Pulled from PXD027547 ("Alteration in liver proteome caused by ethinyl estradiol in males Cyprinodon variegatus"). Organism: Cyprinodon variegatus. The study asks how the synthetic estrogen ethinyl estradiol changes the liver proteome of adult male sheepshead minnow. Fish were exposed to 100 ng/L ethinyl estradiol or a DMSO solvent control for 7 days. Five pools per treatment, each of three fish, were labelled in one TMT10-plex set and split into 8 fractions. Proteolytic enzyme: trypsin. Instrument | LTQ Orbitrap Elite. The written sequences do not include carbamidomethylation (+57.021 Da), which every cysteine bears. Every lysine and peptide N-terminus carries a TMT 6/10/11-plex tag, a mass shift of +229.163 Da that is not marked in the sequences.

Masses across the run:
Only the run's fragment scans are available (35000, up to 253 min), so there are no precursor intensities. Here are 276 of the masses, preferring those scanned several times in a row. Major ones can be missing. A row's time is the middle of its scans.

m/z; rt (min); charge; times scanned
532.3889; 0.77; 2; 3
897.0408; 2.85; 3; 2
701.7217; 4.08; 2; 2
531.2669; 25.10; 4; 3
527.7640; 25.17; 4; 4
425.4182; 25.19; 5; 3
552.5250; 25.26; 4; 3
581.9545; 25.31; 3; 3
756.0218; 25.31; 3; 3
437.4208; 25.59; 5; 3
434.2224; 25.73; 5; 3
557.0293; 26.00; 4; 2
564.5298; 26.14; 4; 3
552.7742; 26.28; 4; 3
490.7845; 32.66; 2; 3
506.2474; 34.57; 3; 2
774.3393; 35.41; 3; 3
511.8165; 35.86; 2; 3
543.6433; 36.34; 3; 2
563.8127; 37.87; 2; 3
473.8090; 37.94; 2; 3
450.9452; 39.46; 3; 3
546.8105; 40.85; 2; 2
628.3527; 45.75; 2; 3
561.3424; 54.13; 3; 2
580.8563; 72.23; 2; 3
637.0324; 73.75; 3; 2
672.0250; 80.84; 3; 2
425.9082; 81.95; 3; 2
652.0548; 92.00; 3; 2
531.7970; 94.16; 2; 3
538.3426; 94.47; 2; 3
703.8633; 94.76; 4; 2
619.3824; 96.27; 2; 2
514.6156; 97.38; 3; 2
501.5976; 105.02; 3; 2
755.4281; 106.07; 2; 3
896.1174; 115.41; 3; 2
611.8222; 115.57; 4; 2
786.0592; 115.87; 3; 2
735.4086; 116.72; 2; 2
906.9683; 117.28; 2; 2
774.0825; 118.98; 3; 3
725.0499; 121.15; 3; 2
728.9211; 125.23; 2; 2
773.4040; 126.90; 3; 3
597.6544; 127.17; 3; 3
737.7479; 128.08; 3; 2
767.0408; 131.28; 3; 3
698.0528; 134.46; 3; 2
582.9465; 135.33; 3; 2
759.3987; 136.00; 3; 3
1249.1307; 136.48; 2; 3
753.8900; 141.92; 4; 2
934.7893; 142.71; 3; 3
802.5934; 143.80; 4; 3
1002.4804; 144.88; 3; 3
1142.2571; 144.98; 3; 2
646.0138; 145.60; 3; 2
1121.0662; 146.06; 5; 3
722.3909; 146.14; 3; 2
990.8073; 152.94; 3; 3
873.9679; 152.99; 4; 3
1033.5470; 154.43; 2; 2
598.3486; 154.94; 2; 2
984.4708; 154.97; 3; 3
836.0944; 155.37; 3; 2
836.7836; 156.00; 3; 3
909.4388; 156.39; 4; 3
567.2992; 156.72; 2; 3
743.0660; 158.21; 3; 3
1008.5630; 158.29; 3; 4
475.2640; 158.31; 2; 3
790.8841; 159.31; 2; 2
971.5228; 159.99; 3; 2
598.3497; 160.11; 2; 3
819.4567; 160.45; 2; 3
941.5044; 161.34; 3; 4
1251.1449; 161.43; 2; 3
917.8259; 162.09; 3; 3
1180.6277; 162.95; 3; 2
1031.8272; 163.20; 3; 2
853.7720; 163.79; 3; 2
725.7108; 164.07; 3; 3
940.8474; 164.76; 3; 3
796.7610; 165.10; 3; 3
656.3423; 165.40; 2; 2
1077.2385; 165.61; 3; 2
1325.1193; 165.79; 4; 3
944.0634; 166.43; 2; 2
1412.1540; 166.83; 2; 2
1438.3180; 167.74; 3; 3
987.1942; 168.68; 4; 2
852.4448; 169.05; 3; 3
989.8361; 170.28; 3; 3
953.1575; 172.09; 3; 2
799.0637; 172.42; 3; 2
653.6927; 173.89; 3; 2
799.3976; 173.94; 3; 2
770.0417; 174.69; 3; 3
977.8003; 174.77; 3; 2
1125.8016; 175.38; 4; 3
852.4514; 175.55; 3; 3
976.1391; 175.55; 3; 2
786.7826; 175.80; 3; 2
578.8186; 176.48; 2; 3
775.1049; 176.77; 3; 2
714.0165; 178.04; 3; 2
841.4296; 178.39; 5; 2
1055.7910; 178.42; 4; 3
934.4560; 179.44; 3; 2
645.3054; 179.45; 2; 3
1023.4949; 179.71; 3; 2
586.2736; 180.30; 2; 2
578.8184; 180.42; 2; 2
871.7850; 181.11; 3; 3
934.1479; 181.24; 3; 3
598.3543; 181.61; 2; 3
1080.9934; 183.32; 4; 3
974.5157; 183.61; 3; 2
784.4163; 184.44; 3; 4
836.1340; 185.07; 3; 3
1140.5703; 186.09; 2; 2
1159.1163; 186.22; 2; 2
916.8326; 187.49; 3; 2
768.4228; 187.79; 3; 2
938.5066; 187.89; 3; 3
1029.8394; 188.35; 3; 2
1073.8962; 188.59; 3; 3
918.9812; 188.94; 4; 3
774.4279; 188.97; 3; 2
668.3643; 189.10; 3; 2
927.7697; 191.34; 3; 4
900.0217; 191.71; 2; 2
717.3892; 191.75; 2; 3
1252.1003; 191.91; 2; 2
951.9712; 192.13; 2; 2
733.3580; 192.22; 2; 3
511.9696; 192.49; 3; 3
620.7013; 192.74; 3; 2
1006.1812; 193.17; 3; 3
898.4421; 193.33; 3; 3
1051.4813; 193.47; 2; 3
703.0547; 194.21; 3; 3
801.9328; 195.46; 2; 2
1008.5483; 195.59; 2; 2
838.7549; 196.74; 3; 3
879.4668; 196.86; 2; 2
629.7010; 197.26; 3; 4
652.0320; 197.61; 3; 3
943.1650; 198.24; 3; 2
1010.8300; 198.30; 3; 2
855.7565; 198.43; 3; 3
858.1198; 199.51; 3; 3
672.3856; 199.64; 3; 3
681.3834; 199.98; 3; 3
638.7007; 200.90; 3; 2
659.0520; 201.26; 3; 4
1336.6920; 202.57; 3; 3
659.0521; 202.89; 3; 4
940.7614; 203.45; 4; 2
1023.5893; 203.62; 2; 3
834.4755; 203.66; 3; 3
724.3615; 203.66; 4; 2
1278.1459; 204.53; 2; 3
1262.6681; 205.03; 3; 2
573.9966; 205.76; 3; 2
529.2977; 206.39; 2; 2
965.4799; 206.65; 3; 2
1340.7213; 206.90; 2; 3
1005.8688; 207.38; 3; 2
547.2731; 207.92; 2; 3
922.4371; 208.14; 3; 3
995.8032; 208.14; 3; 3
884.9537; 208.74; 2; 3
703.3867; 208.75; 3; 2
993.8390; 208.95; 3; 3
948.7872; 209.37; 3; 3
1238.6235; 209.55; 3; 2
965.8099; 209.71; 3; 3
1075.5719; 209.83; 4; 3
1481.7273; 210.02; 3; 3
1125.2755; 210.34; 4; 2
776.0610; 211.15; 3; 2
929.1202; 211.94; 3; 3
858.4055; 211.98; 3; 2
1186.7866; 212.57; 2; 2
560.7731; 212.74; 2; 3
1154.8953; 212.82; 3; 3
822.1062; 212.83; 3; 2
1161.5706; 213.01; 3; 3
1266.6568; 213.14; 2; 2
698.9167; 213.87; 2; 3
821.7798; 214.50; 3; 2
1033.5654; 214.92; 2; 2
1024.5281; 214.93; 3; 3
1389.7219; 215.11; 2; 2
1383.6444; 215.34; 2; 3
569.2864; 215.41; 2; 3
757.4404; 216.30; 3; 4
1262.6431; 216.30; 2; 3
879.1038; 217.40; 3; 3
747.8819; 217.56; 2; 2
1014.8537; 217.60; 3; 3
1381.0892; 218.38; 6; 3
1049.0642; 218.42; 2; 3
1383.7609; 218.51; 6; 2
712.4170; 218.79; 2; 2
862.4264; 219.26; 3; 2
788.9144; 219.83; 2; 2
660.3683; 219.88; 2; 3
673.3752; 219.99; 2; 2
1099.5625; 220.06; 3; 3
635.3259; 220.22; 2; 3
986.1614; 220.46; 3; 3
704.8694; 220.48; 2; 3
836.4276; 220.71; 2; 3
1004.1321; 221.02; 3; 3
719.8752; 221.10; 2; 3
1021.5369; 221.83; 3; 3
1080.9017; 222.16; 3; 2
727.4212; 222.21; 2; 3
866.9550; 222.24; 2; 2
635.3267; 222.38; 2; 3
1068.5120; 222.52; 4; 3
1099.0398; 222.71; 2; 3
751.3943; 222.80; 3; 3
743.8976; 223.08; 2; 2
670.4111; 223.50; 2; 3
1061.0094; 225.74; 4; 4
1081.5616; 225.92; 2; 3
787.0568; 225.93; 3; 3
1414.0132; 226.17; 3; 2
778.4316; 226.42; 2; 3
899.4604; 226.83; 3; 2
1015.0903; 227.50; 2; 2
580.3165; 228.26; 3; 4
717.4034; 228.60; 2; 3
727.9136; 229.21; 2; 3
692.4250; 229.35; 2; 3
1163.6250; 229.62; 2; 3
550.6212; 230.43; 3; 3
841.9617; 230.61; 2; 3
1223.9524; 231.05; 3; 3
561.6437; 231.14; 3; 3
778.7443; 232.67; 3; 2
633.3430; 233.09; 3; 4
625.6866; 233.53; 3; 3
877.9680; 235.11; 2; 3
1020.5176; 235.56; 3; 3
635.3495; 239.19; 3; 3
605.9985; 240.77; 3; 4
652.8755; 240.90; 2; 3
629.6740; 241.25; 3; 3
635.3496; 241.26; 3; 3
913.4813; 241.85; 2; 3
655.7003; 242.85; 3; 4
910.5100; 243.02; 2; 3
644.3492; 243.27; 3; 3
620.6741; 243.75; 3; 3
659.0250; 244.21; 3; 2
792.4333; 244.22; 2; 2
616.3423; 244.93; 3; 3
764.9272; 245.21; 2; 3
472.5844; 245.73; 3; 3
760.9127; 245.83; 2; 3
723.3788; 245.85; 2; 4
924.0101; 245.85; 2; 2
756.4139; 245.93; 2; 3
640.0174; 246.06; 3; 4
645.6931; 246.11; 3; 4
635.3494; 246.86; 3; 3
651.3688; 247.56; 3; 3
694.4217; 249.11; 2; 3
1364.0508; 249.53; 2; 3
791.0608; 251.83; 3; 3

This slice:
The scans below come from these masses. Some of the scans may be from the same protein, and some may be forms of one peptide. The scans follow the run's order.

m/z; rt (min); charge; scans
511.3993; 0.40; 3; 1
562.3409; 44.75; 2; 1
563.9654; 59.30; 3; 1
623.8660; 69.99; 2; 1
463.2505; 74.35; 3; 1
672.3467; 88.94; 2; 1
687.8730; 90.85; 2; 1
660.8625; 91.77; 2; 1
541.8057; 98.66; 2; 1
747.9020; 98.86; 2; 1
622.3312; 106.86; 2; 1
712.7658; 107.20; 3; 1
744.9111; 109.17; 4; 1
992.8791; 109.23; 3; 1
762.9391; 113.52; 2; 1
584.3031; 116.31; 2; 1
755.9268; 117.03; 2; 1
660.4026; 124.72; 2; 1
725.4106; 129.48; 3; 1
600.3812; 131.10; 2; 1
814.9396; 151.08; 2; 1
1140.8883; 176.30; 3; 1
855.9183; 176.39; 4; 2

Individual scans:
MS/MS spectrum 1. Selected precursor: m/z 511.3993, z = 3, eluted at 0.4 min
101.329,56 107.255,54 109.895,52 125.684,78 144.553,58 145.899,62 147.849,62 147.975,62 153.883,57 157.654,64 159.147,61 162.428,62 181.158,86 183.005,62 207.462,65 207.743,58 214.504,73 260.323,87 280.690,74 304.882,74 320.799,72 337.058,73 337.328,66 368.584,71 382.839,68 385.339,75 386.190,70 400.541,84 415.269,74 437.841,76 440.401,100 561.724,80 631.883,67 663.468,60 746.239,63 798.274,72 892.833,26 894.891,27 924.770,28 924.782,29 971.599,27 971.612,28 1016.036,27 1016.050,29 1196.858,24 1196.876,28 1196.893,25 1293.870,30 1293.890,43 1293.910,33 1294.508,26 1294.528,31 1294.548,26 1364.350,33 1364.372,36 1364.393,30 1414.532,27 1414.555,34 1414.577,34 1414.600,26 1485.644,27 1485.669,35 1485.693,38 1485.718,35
Interpretation: unassigned

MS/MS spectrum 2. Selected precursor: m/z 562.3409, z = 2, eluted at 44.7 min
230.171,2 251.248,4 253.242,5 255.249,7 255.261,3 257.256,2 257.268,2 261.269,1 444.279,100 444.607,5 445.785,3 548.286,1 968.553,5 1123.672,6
Interpretation: GSSSVTK
How sure: 55%
What each peak is: b4 at 548.286, precursor at 1123.672, intact tag at 230.171

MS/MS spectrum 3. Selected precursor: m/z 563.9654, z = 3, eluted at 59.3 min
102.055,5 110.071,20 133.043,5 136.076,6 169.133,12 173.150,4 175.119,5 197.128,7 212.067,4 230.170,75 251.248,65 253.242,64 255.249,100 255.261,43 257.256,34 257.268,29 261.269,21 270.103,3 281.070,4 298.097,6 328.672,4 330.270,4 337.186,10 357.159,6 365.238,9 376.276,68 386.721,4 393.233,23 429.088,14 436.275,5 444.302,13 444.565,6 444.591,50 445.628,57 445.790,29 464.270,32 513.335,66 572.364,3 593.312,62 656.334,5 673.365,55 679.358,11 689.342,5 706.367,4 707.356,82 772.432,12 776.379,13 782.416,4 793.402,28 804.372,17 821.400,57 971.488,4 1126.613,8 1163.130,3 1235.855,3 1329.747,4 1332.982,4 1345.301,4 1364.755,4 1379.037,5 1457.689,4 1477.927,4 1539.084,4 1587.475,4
Interpretation: YAENNPVCHK
How sure: 99%
What each peak is: y1 at 376.276, y2 at 513.335, y3 at 673.365, y3++ at 337.186, y4 at 772.432, y4++ at 386.721, b1 at 393.233, b2 at 464.270, b3 at 593.312, b4 at 707.356, b5 at 821.400, y3-NH3 at 656.334, y3-NH3++ at 328.672, b4-H2O at 689.342, b5-NH3 at 804.372, a1 at 365.238, a2 at 436.275, a4 at 679.358, a5 at 793.402, int(PV-CO) at 169.133, int(PV) at 197.128, int(CH-CO) at 270.103, int(CH) at 298.097, int(PVC) at 357.159, imm(E) at 102.055, imm(H) at 110.071, imm(C(cam)) at 133.043, imm(Y) at 136.076, intact tag at 230.170

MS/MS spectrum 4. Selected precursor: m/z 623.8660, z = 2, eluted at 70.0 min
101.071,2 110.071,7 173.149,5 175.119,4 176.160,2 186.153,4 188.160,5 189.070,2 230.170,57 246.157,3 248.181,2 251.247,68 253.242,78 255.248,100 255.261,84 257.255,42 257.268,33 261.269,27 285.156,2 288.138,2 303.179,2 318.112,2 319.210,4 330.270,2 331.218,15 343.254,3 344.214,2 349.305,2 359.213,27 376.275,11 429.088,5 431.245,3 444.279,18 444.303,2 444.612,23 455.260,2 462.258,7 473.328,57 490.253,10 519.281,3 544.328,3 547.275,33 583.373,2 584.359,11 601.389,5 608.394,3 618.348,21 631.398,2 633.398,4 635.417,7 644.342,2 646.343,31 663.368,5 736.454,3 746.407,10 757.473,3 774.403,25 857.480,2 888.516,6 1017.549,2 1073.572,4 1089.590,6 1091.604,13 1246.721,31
Interpretation: EMGVQPK
How sure: 99%
What each peak is: y1 at 376.275, y2 at 473.328, y3 at 601.389, y5 at 757.473, y6 at 888.516, b1 at 359.213, b2 at 490.253, b3 at 547.275, b4 at 646.343, b5 at 774.403, y3-H2O at 583.373, y3-NH3 at 584.359, a1 at 331.218, a2 at 462.258, a3 at 519.281, a4 at 618.348, a5 at 746.407, precursor at 1246.721, int(GVQ) at 285.156, int(MGV) at 288.138, imm(Q) at 101.071, intact tag at 230.170

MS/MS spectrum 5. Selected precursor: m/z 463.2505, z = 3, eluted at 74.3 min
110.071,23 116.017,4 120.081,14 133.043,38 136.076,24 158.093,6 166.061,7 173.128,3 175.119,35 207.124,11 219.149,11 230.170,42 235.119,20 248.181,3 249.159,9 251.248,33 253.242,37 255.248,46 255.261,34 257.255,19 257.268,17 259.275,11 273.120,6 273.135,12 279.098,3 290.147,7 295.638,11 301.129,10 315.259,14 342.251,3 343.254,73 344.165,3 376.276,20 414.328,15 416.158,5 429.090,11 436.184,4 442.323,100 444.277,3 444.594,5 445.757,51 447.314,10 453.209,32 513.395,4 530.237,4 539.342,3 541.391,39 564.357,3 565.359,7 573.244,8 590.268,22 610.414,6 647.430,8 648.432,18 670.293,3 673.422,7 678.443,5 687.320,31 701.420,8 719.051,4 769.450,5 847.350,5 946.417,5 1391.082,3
Interpretation: LVVCPHYDR
How sure: 99%
What each peak is: y1 at 175.119, y2 at 290.147, y3 at 453.209, y4 at 590.268, y4++ at 295.638, y5 at 687.320, y5++ at 344.165, y6 at 847.350, y7 at 946.417, b1 at 343.254, b2 at 442.323, b3 at 541.391, b4 at 701.420, y1-NH3 at 158.093, y2-NH3 at 273.120, y3-NH3 at 436.184, y4-NH3 at 573.244, y5-NH3 at 670.293, a1 at 315.259, a2 at 414.328, a3 at 513.395, a4 at 673.422, int(PH-CO) at 207.124, int(PH) at 235.119, int(HY-CO) at 273.135, int(YD) at 279.098, int(HY) at 301.129, int(HYD) at 416.158, imm(H) at 110.071, imm(C(cam)) at 133.043, imm(Y) at 136.076, intact tag at 230.170

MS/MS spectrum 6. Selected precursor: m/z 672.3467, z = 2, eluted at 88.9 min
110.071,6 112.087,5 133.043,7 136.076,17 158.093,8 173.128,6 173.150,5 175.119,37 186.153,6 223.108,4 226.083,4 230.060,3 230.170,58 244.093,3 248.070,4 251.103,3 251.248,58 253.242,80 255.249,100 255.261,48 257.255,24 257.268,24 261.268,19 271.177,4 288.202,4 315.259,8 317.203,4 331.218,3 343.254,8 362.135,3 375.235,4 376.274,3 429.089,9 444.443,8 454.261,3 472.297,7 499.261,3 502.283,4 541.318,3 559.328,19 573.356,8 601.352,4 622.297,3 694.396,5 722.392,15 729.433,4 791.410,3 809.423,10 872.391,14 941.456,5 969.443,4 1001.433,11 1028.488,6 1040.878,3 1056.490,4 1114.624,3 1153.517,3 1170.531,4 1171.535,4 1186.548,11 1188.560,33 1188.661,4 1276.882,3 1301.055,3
Interpretation: LESYSCSLR
How sure: 99%
What each peak is: y1 at 175.119, y2 at 288.202, y3 at 375.235, y5 at 622.297, y7 at 872.391, y8 at 1001.433, b1 at 343.254, b2 at 472.297, b3 at 559.328, b4 at 722.392, b5 at 809.423, b7 at 1056.490, y1-NH3 at 158.093, y2-NH3 at 271.177, b3-H2O at 541.318, b5-H2O at 791.410, a1 at 315.259, a4 at 694.396, a7 at 1028.488, imm(R-NH3) at 112.087, imm(C(cam)) at 133.043, imm(Y) at 136.076, intact tag at 230.170

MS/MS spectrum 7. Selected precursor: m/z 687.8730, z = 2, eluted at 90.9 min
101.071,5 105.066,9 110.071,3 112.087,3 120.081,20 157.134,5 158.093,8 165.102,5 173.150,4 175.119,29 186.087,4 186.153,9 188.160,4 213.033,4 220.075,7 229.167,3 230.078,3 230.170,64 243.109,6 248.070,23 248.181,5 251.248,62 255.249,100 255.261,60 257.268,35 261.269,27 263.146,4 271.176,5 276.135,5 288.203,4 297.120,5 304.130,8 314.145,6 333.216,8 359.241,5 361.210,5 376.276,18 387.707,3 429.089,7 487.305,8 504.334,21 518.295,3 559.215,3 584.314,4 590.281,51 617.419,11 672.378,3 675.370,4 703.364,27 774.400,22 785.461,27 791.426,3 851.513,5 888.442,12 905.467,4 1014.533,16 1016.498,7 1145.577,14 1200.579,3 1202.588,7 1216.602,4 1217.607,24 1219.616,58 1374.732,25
Interpretation: MGGDIANQALR
How sure: 99%
What each peak is: y1 at 175.119, y2 at 288.203, y3 at 359.241, y6 at 672.378, y7 at 785.461, y10 at 1014.533, b1 at 361.210, b4 at 590.281, b5 at 703.364, b6 at 774.400, b7 at 888.442, b8 at 1016.498, y1-NH3 at 158.093, y2-NH3 at 271.176, y5-NH3 at 584.314, a1 at 333.216, a5 at 675.370, precursor at 1374.732, int(GGD) at 230.078, int(ANQ) at 314.145, imm(Q) at 101.071, imm(R-NH3) at 112.087, intact tag at 230.170

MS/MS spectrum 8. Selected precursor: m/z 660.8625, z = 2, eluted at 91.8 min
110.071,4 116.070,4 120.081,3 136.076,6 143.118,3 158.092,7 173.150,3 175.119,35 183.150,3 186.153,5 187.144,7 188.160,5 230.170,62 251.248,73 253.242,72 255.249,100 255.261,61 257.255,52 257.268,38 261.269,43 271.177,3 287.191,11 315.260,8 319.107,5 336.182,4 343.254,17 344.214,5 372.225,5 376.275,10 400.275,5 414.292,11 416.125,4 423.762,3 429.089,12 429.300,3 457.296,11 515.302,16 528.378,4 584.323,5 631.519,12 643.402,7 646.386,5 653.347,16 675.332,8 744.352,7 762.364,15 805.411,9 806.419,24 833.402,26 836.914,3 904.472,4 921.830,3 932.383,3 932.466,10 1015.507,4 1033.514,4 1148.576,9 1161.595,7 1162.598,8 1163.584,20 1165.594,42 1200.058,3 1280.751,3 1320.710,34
Interpretation: GLDCSAVTLR
How sure: 99%
What each peak is: y1 at 175.119, y6 at 646.386, y7 at 806.419, b1 at 287.191, b2 at 400.275, b3 at 515.302, b4 at 675.332, b5 at 762.364, b6 at 833.402, b7 at 932.466, b8 at 1033.514, y1-NH3 at 158.092, y2-NH3 at 271.177, y3-NH3 at 372.225, b5-H2O at 744.352, b8-H2O at 1015.507, a6 at 805.411, a7 at 904.472, precursor at 1320.710, intact tag at 230.170

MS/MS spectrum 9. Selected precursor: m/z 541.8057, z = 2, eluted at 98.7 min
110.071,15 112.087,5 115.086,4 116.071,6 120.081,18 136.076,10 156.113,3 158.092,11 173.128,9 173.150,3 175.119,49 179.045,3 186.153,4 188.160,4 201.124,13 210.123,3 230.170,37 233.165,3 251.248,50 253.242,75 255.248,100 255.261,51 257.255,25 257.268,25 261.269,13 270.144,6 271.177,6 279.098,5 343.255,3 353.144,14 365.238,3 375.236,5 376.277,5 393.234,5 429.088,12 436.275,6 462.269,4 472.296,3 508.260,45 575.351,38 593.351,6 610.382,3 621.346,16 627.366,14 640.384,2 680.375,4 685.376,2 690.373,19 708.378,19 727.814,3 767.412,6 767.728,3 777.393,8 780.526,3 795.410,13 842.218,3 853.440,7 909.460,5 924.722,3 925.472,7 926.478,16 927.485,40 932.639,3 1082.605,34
Interpretation: YDLSSLR
How sure: 99%
What each peak is: y1 at 175.119, y3 at 375.236, y4 at 462.269, y5 at 575.351, y6 at 690.373, b1 at 393.234, b2 at 508.260, b3 at 621.346, b4 at 708.378, b5 at 795.410, y1-NH3 at 158.092, y2-NH3 at 271.177, b5-H2O at 777.393, a1 at 365.238, a3 at 593.351, a5 at 767.412, precursor at 1082.605, imm(R-NH3) at 112.087, imm(Y) at 136.076, intact tag at 230.170

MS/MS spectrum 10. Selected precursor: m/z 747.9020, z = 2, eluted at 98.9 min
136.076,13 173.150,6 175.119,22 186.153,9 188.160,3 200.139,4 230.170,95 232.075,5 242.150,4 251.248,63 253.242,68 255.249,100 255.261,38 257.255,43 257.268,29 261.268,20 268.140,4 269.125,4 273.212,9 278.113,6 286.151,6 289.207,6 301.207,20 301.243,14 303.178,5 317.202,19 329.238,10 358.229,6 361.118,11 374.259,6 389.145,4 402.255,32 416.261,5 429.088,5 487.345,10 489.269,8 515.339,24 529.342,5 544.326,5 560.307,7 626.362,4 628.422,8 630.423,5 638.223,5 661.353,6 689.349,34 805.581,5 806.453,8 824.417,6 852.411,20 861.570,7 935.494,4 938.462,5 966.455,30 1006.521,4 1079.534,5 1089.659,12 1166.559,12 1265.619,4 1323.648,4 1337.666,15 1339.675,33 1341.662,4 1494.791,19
Interpretation: VCAEYNIIQR
How sure: 99%
What each peak is: y1 at 175.119, y2 at 303.178, y3 at 416.261, y4 at 529.342, y6 at 806.453, y7 at 935.494, y8 at 1006.521, y9 at 1166.559, b1 at 329.238, b2 at 489.269, b3 at 560.307, b4 at 689.349, b5 at 852.411, b6 at 966.455, b7 at 1079.534, y2-NH3 at 286.151, y5-NH3 at 626.362, a1 at 301.243, a4 at 661.353, a5 at 824.417, a6 at 938.462, precursor at 1494.791, int(CAE) at 361.118, imm(Y) at 136.076, intact tag at 230.170

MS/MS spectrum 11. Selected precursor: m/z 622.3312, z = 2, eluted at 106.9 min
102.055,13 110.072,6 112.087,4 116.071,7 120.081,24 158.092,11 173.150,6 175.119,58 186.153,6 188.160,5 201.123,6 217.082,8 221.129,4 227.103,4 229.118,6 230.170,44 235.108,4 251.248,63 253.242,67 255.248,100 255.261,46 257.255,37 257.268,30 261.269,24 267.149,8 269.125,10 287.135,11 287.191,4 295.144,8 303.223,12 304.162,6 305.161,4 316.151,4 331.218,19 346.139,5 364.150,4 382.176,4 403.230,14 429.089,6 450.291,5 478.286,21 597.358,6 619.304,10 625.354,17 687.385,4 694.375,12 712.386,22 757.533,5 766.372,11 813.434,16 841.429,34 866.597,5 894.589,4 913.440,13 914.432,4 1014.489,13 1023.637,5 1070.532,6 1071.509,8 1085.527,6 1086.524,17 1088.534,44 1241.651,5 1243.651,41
Interpretation: TFFSEVER
How sure: 99%
What each peak is: y1 at 175.119, y2 at 304.162, y3 at 403.230, y5 at 619.304, y6 at 766.372, y7 at 913.440, b1 at 331.218, b2 at 478.286, b3 at 625.354, b4 at 712.386, b5 at 841.429, y1-NH3 at 158.092, y2-NH3 at 287.135, b4-H2O at 694.375, a1 at 303.223, a2 at 450.291, a3 at 597.358, a5 at 813.434, precursor at 1243.651, int(SEV) at 316.151, int(FSE-H2O) at 346.139, int(FSE) at 364.150, int(FFS) at 382.176, imm(E) at 102.055, imm(R-NH3) at 112.087, imm(F) at 120.081, intact tag at 230.170

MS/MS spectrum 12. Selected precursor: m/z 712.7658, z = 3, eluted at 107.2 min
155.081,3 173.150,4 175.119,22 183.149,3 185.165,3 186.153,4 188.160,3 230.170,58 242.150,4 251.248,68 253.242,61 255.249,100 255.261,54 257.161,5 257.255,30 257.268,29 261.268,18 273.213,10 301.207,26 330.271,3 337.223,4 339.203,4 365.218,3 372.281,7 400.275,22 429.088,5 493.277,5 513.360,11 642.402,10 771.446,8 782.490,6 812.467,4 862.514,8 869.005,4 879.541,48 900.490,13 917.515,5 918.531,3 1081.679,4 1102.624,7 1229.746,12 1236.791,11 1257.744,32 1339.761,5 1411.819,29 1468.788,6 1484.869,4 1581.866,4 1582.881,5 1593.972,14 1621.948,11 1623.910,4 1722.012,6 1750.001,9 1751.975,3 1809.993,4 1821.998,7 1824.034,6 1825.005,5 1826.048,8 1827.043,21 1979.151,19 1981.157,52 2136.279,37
Interpretation: AVIEEEKPGPIQIVR
How sure: 99%
What each peak is: y1 at 175.119, y7 at 782.490, y8 at 879.541, y9 at 1236.791, y12 at 1623.910, y12++ at 812.467, y13++ at 869.005, b1 at 301.207, b2 at 400.275, b3 at 513.360, b4 at 642.402, b5 at 771.446, b6 at 900.490, b7 at 1257.744, b9 at 1411.819, b11 at 1621.948, b12 at 1750.001, y2-NH3 at 257.161, y8-NH3 at 862.514, a1 at 273.213, a2 at 372.281, a7 at 1229.746, a12 at 1722.012, precursor at 2136.279, int(PIQ) at 339.203, int(PGPI) at 365.218, int(PGPIQ) at 493.277, intact tag at 230.170

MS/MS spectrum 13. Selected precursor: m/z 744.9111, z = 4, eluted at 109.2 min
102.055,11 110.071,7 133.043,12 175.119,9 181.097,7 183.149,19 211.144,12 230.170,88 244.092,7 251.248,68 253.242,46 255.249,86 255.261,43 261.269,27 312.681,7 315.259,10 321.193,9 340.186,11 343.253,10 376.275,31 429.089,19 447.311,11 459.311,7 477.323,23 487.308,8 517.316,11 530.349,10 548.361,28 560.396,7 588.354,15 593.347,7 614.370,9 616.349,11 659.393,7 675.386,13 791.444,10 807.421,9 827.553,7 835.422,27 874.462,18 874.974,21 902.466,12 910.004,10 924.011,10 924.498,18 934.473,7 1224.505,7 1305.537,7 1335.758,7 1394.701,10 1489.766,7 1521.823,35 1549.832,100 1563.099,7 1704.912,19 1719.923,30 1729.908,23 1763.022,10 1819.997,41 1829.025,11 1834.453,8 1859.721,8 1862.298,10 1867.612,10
Interpretation: LSSASCVEEKPTVPLENEATK
How sure: 99%
What each peak is: y1 at 376.275, y2 at 477.323, y3 at 548.361, y5 at 791.444, b1 at 343.253, b3 at 517.316, b4 at 588.354, b5 at 675.386, b6 at 835.422, b7 at 934.473, b10 at 1549.832, b12++ at 874.462, b13++ at 924.011, y2-H2O at 459.311, y3-H2O at 530.349, y4-H2O at 659.393, y6-H2O at 902.466, b12-H2O at 1729.908, a1 at 315.259, a6 at 807.421, a10 at 1521.823, int(PLE) at 340.186, int(EEK) at 616.349, imm(E) at 102.055, imm(C(cam)) at 133.043, intact tag at 230.170

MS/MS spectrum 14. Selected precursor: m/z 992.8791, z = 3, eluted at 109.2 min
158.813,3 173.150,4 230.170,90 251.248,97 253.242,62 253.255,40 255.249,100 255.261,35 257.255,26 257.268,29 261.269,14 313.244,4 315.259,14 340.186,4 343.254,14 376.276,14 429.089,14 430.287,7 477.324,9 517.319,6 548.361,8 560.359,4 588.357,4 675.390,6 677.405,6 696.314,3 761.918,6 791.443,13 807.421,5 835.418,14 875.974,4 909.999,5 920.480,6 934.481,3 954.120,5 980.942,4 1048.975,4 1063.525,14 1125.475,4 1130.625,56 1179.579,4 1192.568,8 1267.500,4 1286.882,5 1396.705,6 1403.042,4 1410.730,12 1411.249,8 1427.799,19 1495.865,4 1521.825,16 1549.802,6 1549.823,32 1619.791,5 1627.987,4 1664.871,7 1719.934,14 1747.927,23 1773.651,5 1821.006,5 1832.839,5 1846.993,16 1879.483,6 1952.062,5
The same neutral mass as scan 13, in a different charge state and at about the same time. Shared peaks include scan 13's b5, b6, b7, b10, y1, y2, y3 and y5.
Interpretation: LSSASCVEEKPTVPLENEATK
How sure: 99%
What each peak is: y1 at 376.276, y2 at 477.324, y3 at 548.361, y4 at 677.405, y5 at 791.443, y6 at 920.480, y8 at 1130.625, y11 at 1427.799, b1 at 343.254, b2 at 430.287, b3 at 517.319, b4 at 588.357, b5 at 675.390, b6 at 835.418, b7 at 934.481, b8 at 1063.525, b9 at 1192.568, b10 at 1549.823, b12 at 1747.927, b13 at 1846.993, a1 at 315.259, a4 at 560.359, a6 at 807.421, a12 at 1719.934, int(PLE) at 340.186, intact tag at 230.170

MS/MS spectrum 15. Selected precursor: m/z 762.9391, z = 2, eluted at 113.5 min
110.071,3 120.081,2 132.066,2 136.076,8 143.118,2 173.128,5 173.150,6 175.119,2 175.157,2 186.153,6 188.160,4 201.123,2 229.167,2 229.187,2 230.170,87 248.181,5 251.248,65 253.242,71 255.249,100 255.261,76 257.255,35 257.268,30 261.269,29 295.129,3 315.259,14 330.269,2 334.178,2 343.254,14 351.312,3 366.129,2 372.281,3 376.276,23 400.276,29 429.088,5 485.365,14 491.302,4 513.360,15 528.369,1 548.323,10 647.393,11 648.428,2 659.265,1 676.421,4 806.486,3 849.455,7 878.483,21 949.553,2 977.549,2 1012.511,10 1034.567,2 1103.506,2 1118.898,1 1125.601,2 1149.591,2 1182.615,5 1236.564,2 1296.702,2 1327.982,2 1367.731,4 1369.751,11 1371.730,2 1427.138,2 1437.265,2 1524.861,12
Interpretation: LGIYSDVGDK
How sure: 99%
What each peak is: y1 at 376.276, y2 at 491.302, y3 at 548.323, y4 at 647.393, y6 at 849.455, y7 at 1012.511, y8 at 1125.601, y9 at 1182.615, b1 at 343.254, b2 at 400.276, b3 at 513.360, b4 at 676.421, b6 at 878.483, b7 at 977.549, b8 at 1034.567, b9 at 1149.591, a1 at 315.259, a2 at 372.281, a3 at 485.365, a4 at 648.428, a7 at 949.553, precursor at 1524.861, int(GIY) at 334.178, int(YSD) at 366.129, imm(Y) at 136.076, intact tag at 230.170

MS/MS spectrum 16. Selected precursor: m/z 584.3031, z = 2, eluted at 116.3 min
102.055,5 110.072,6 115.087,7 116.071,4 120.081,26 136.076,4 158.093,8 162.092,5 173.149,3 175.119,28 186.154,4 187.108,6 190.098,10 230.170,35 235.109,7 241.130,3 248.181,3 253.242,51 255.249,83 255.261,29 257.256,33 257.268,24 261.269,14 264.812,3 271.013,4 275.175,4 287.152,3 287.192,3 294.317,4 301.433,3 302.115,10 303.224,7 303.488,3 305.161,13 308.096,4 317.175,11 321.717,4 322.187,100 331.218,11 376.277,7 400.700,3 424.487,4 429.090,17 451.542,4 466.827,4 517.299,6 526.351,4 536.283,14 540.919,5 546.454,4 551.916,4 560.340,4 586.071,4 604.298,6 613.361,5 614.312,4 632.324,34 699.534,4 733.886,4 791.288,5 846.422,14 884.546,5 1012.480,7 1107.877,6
Interpretation: TWDVDFR
How sure: 95%
What each peak is: y1 at 175.119, y2 at 322.187, y4 at 536.283, b1 at 331.218, b2 at 517.299, b3 at 632.324, b5 at 846.422, y1-NH3 at 158.093, y2-NH3 at 305.161, b3-H2O at 614.312, a1 at 303.224, imm(F) at 120.081, intact tag at 230.170

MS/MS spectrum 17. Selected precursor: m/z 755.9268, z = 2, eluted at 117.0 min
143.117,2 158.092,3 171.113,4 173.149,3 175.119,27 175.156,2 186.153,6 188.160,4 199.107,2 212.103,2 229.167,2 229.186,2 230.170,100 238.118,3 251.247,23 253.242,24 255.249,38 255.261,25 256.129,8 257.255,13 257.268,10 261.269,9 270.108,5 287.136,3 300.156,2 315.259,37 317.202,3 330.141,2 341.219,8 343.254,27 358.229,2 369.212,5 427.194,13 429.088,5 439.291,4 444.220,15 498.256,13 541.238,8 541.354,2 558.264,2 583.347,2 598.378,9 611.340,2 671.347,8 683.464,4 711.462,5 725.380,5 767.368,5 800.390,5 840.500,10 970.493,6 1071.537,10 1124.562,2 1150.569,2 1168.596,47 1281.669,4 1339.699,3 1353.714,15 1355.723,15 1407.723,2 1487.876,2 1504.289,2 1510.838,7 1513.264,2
Interpretation: LPTGIEINPGDR
How sure: 99%
What each peak is: y1 at 175.119, y4 at 444.220, y5 at 558.264, y6 at 671.347, y7 at 800.390, y9 at 970.493, y10 at 1071.537, y11 at 1168.596, b1 at 343.254, b3 at 541.354, b4 at 598.378, b5 at 711.462, b6 at 840.500, y1-NH3 at 158.092, y3-NH3 at 330.141, y4-NH3 at 427.194, y5-NH3 at 541.238, a1 at 315.259, a5 at 683.464, precursor at 1510.838, int(PTG-H2O) at 238.118, int(PTG) at 256.129, int(PGD) at 270.108, int(GIE) at 300.156, int(PTGI) at 369.212, int(PTGIE) at 498.256, int(PTGIEI) at 611.340, intact tag at 230.170

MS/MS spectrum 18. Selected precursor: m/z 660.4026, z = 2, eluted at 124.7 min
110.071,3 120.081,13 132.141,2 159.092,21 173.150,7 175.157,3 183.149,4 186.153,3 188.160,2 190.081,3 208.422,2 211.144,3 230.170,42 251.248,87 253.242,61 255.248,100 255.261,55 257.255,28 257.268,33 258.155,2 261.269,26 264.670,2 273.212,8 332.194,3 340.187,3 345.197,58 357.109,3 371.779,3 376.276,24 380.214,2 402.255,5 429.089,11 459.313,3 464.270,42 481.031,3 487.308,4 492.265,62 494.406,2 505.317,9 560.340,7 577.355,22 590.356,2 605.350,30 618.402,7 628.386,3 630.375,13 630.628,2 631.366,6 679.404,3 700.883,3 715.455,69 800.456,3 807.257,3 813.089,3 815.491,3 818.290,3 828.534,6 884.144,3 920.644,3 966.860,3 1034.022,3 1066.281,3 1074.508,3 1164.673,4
Interpretation: DFIPLEK
How sure: 99%
What each peak is: y1 at 376.276, y2 at 505.317, y3 at 618.402, y4 at 715.455, y5 at 828.534, b1 at 345.197, b2 at 492.265, b3 at 605.350, b5 at 815.491, y2-H2O at 487.308, a2 at 464.270, a3 at 577.355, int(PLE) at 340.187, imm(F) at 120.081, intact tag at 230.170

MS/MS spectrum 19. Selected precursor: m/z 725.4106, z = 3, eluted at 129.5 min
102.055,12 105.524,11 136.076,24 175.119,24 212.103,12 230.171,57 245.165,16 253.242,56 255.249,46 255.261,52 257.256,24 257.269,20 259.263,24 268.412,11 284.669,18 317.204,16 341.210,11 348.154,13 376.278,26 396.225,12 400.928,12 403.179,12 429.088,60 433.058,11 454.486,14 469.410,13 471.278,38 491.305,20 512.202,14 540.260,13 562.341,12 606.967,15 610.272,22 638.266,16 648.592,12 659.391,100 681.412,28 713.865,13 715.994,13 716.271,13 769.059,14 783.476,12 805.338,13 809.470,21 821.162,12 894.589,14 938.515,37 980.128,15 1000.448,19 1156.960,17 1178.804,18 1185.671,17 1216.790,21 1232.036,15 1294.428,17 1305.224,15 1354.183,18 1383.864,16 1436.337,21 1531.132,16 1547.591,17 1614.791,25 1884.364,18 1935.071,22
Interpretation: SPGPLQEVTYTIPADK
How sure: 99%
What each peak is: y1 at 376.278, y2 at 491.305, y3 at 562.341, y4 at 659.391, b1 at 317.204, b3 at 471.278, b5 at 681.412, b6 at 809.470, b7 at 938.515, int(GPLQ) at 396.225, imm(E) at 102.055, imm(Y) at 136.076, intact tag at 230.171

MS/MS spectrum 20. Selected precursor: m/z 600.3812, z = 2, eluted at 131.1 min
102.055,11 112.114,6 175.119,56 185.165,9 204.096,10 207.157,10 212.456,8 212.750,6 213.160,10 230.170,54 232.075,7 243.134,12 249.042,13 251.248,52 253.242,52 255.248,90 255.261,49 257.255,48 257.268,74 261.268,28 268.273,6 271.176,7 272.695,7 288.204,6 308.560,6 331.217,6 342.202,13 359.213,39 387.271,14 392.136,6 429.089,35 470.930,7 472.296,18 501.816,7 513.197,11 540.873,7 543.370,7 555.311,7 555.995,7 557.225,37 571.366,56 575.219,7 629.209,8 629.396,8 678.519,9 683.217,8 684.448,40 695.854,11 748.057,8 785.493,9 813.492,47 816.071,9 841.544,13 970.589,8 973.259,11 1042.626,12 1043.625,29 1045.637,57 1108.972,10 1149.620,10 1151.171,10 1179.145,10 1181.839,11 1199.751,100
Interpretation: ELVLEVIR
How sure: 99%
What each peak is: y1 at 175.119, y2 at 288.204, y3 at 387.271, y5 at 629.396, y7 at 841.544, b1 at 359.213, b2 at 472.296, b3 at 571.366, b4 at 684.448, b5 at 813.492, y2-NH3 at 271.176, a1 at 331.217, a3 at 543.370, a5 at 785.493, precursor at 1199.751, int(VLE) at 342.202, imm(E) at 102.055, intact tag at 230.170

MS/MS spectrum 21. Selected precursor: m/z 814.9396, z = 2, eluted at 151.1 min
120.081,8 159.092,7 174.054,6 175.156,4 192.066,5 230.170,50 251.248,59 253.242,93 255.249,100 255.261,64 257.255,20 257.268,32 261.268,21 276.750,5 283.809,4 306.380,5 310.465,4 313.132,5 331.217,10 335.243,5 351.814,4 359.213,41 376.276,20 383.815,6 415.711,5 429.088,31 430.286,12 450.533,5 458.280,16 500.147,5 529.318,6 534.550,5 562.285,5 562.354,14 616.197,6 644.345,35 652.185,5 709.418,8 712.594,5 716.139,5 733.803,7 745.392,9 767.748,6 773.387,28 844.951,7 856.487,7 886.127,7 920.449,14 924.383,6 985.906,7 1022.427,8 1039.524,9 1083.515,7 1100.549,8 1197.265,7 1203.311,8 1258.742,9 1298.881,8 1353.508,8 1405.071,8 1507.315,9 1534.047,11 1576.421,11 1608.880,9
Interpretation: EVADEFFWK
How sure: 99%
What each peak is: y1 at 376.276, y2 at 562.354, y3 at 709.418, y4 at 856.487, y6 at 1100.549, b1 at 359.213, b2 at 458.280, b3 at 529.318, b4 at 644.345, b5 at 773.387, b6 at 920.449, y6-NH3 at 1083.515, a1 at 331.217, a2 at 430.286, a5 at 745.392, imm(F) at 120.081, imm(W) at 159.092, intact tag at 230.170

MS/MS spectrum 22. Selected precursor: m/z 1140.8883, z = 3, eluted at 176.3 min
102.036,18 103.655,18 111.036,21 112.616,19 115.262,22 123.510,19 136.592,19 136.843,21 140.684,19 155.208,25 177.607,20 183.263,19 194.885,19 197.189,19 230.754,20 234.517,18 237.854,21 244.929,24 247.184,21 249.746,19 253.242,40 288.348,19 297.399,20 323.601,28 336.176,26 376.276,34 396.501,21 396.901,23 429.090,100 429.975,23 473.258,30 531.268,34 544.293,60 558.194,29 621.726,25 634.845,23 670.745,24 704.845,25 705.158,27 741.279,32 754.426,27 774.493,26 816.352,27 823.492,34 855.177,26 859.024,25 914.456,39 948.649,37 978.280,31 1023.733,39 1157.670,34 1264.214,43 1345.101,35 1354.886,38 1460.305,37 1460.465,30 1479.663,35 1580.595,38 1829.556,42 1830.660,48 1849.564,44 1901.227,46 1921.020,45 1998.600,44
Interpretation: DQAPICPVDASGCFTSEVTDFAGQYVK
How sure: 60%
What each peak is: y1 at 376.276, y5 at 823.492, b2 at 473.258, b3 at 544.293, b5 at 754.426, b6 at 914.456

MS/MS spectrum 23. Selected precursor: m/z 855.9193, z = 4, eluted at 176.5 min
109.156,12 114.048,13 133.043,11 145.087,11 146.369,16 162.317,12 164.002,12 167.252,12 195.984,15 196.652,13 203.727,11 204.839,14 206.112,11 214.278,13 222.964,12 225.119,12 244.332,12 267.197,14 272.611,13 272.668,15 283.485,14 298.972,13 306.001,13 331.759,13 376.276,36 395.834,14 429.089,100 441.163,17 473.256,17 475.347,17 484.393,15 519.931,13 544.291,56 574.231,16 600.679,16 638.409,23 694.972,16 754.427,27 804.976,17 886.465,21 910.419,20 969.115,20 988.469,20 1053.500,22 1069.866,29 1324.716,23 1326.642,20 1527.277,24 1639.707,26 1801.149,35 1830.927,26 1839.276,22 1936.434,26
Interpretation: DQAPICPVDASGCFTSEVTDFAGQYVK
How sure: 60%
What each peak is: y1 at 376.276, y2 at 475.347, y3 at 638.409, b2 at 473.256, b3 at 544.291, b5 at 754.427, imm(C(cam)) at 133.043

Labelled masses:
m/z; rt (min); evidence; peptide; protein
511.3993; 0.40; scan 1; not assigned; -
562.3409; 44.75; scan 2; GSSSVTK (uncertain); Acetyl-coenzyme A synthetase (A0A3Q2CCA5), if the peptide is right
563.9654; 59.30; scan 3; YAENNPVCHK; Starch-binding domain-containing protein 1 (A0A3Q2DRS7)
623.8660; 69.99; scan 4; EMGVQPK; Alpha-galactosidase (A0A3Q2CEZ1)
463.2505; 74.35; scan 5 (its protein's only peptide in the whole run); LVVCPHYDR; UDP-glucuronosyltransferase 2C1-like (A0A3Q2CVJ1) (rests on one peptide)
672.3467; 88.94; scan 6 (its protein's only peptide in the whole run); LESYSCSLR; Fetuin-B-like (A0A3Q2FZK1) (rests on one peptide)
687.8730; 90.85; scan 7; MGGDIANQALR; Proliferation-associated 2G4, a (A0A3Q2DKN0)
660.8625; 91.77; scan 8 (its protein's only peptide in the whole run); GLDCSAVTLR; Nicotinate phosphoribosyltransferase (A0A3Q2D7Q4) (rests on one peptide)
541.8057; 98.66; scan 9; YDLSSLR; Acetyl-coenzyme A synthetase (A0A3Q2CCA5)
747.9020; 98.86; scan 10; VCAEYNIIQR; isoleucine--tRNA ligase (A0A3Q2DK28)
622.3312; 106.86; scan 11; TFFSEVER; Proliferation-associated 2G4, a (A0A3Q2DKN0)
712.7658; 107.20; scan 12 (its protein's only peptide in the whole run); AVIEEEKPGPIQIVR; Atlastin GTPase 2 (A0A3Q2EGF1) (rests on one peptide)
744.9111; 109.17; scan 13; LSSASCVEEKPTVPLENEATK; Starch-binding domain-containing protein 1 (A0A3Q2DRS7)
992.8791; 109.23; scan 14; LSSASCVEEKPTVPLENEATK; Starch-binding domain-containing protein 1 (A0A3Q2DRS7)
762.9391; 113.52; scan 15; LGIYSDVGDK; Alpha-galactosidase (A0A3Q2CEZ1)
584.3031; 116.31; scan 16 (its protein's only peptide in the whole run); TWDVDFR; exodeoxyribonuclease III (A0A3Q2EI26) (rests on one peptide)
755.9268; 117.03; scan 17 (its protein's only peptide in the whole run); LPTGIEINPGDR; Phosphoacetylglucosamine mutase (A0A3Q2CJQ5) (rests on one peptide)
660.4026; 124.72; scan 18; DFIPLEK; Starch-binding domain-containing protein 1 (A0A3Q2DRS7)
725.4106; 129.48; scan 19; SPGPLQEVTYTIPADK; Far upstream element-binding protein 3-like (A0A3Q2FKA7)
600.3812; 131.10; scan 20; ELVLEVIR; Far upstream element-binding protein 3-like (A0A3Q2FKA7)
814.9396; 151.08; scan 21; EVADEFFWK; Acetyl-coenzyme A synthetase (A0A3Q2CCA5)
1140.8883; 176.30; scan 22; DQAPICPVDASGCFTSEVTDFAGQYVK (uncertain); isoleucine--tRNA ligase (A0A3Q2DK28), if the peptide is right
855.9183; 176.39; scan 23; DQAPICPVDASGCFTSEVTDFAGQYVK (uncertain); isoleucine--tRNA ligase (A0A3Q2DK28), if the peptide is right

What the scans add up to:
- Scans 3, 13, 14 and 18: 3 peptides of Starch-binding domain-containing protein 1 (A0A3Q2DRS7). These scans cover residues 29-49, 83-92 and 271-277 of its 335 residues.
- Scans 4 and 15: 2 peptides of Alpha-galactosidase (A0A3Q2CEZ1). These scans cover residues 120-129 and 379-385 of its 420 residues.
- Scans 7 and 11: 2 peptides of Proliferation-associated 2G4, a (A0A3Q2DKN0). These scans cover residues 21-31 and 262-269 of its 391 residues.
- Scans 9 and 21: 2 peptides of Acetyl-coenzyme A synthetase (A0A3Q2CCA5). These scans cover residues 46-54 and 399-405 of its 673 residues. Scan 2 may belong here too.
- Scans 19 and 20: 2 peptides of Far upstream element-binding protein 3-like (A0A3Q2FKA7). These scans cover residues 220-227 and 342-357 of its 451 residues.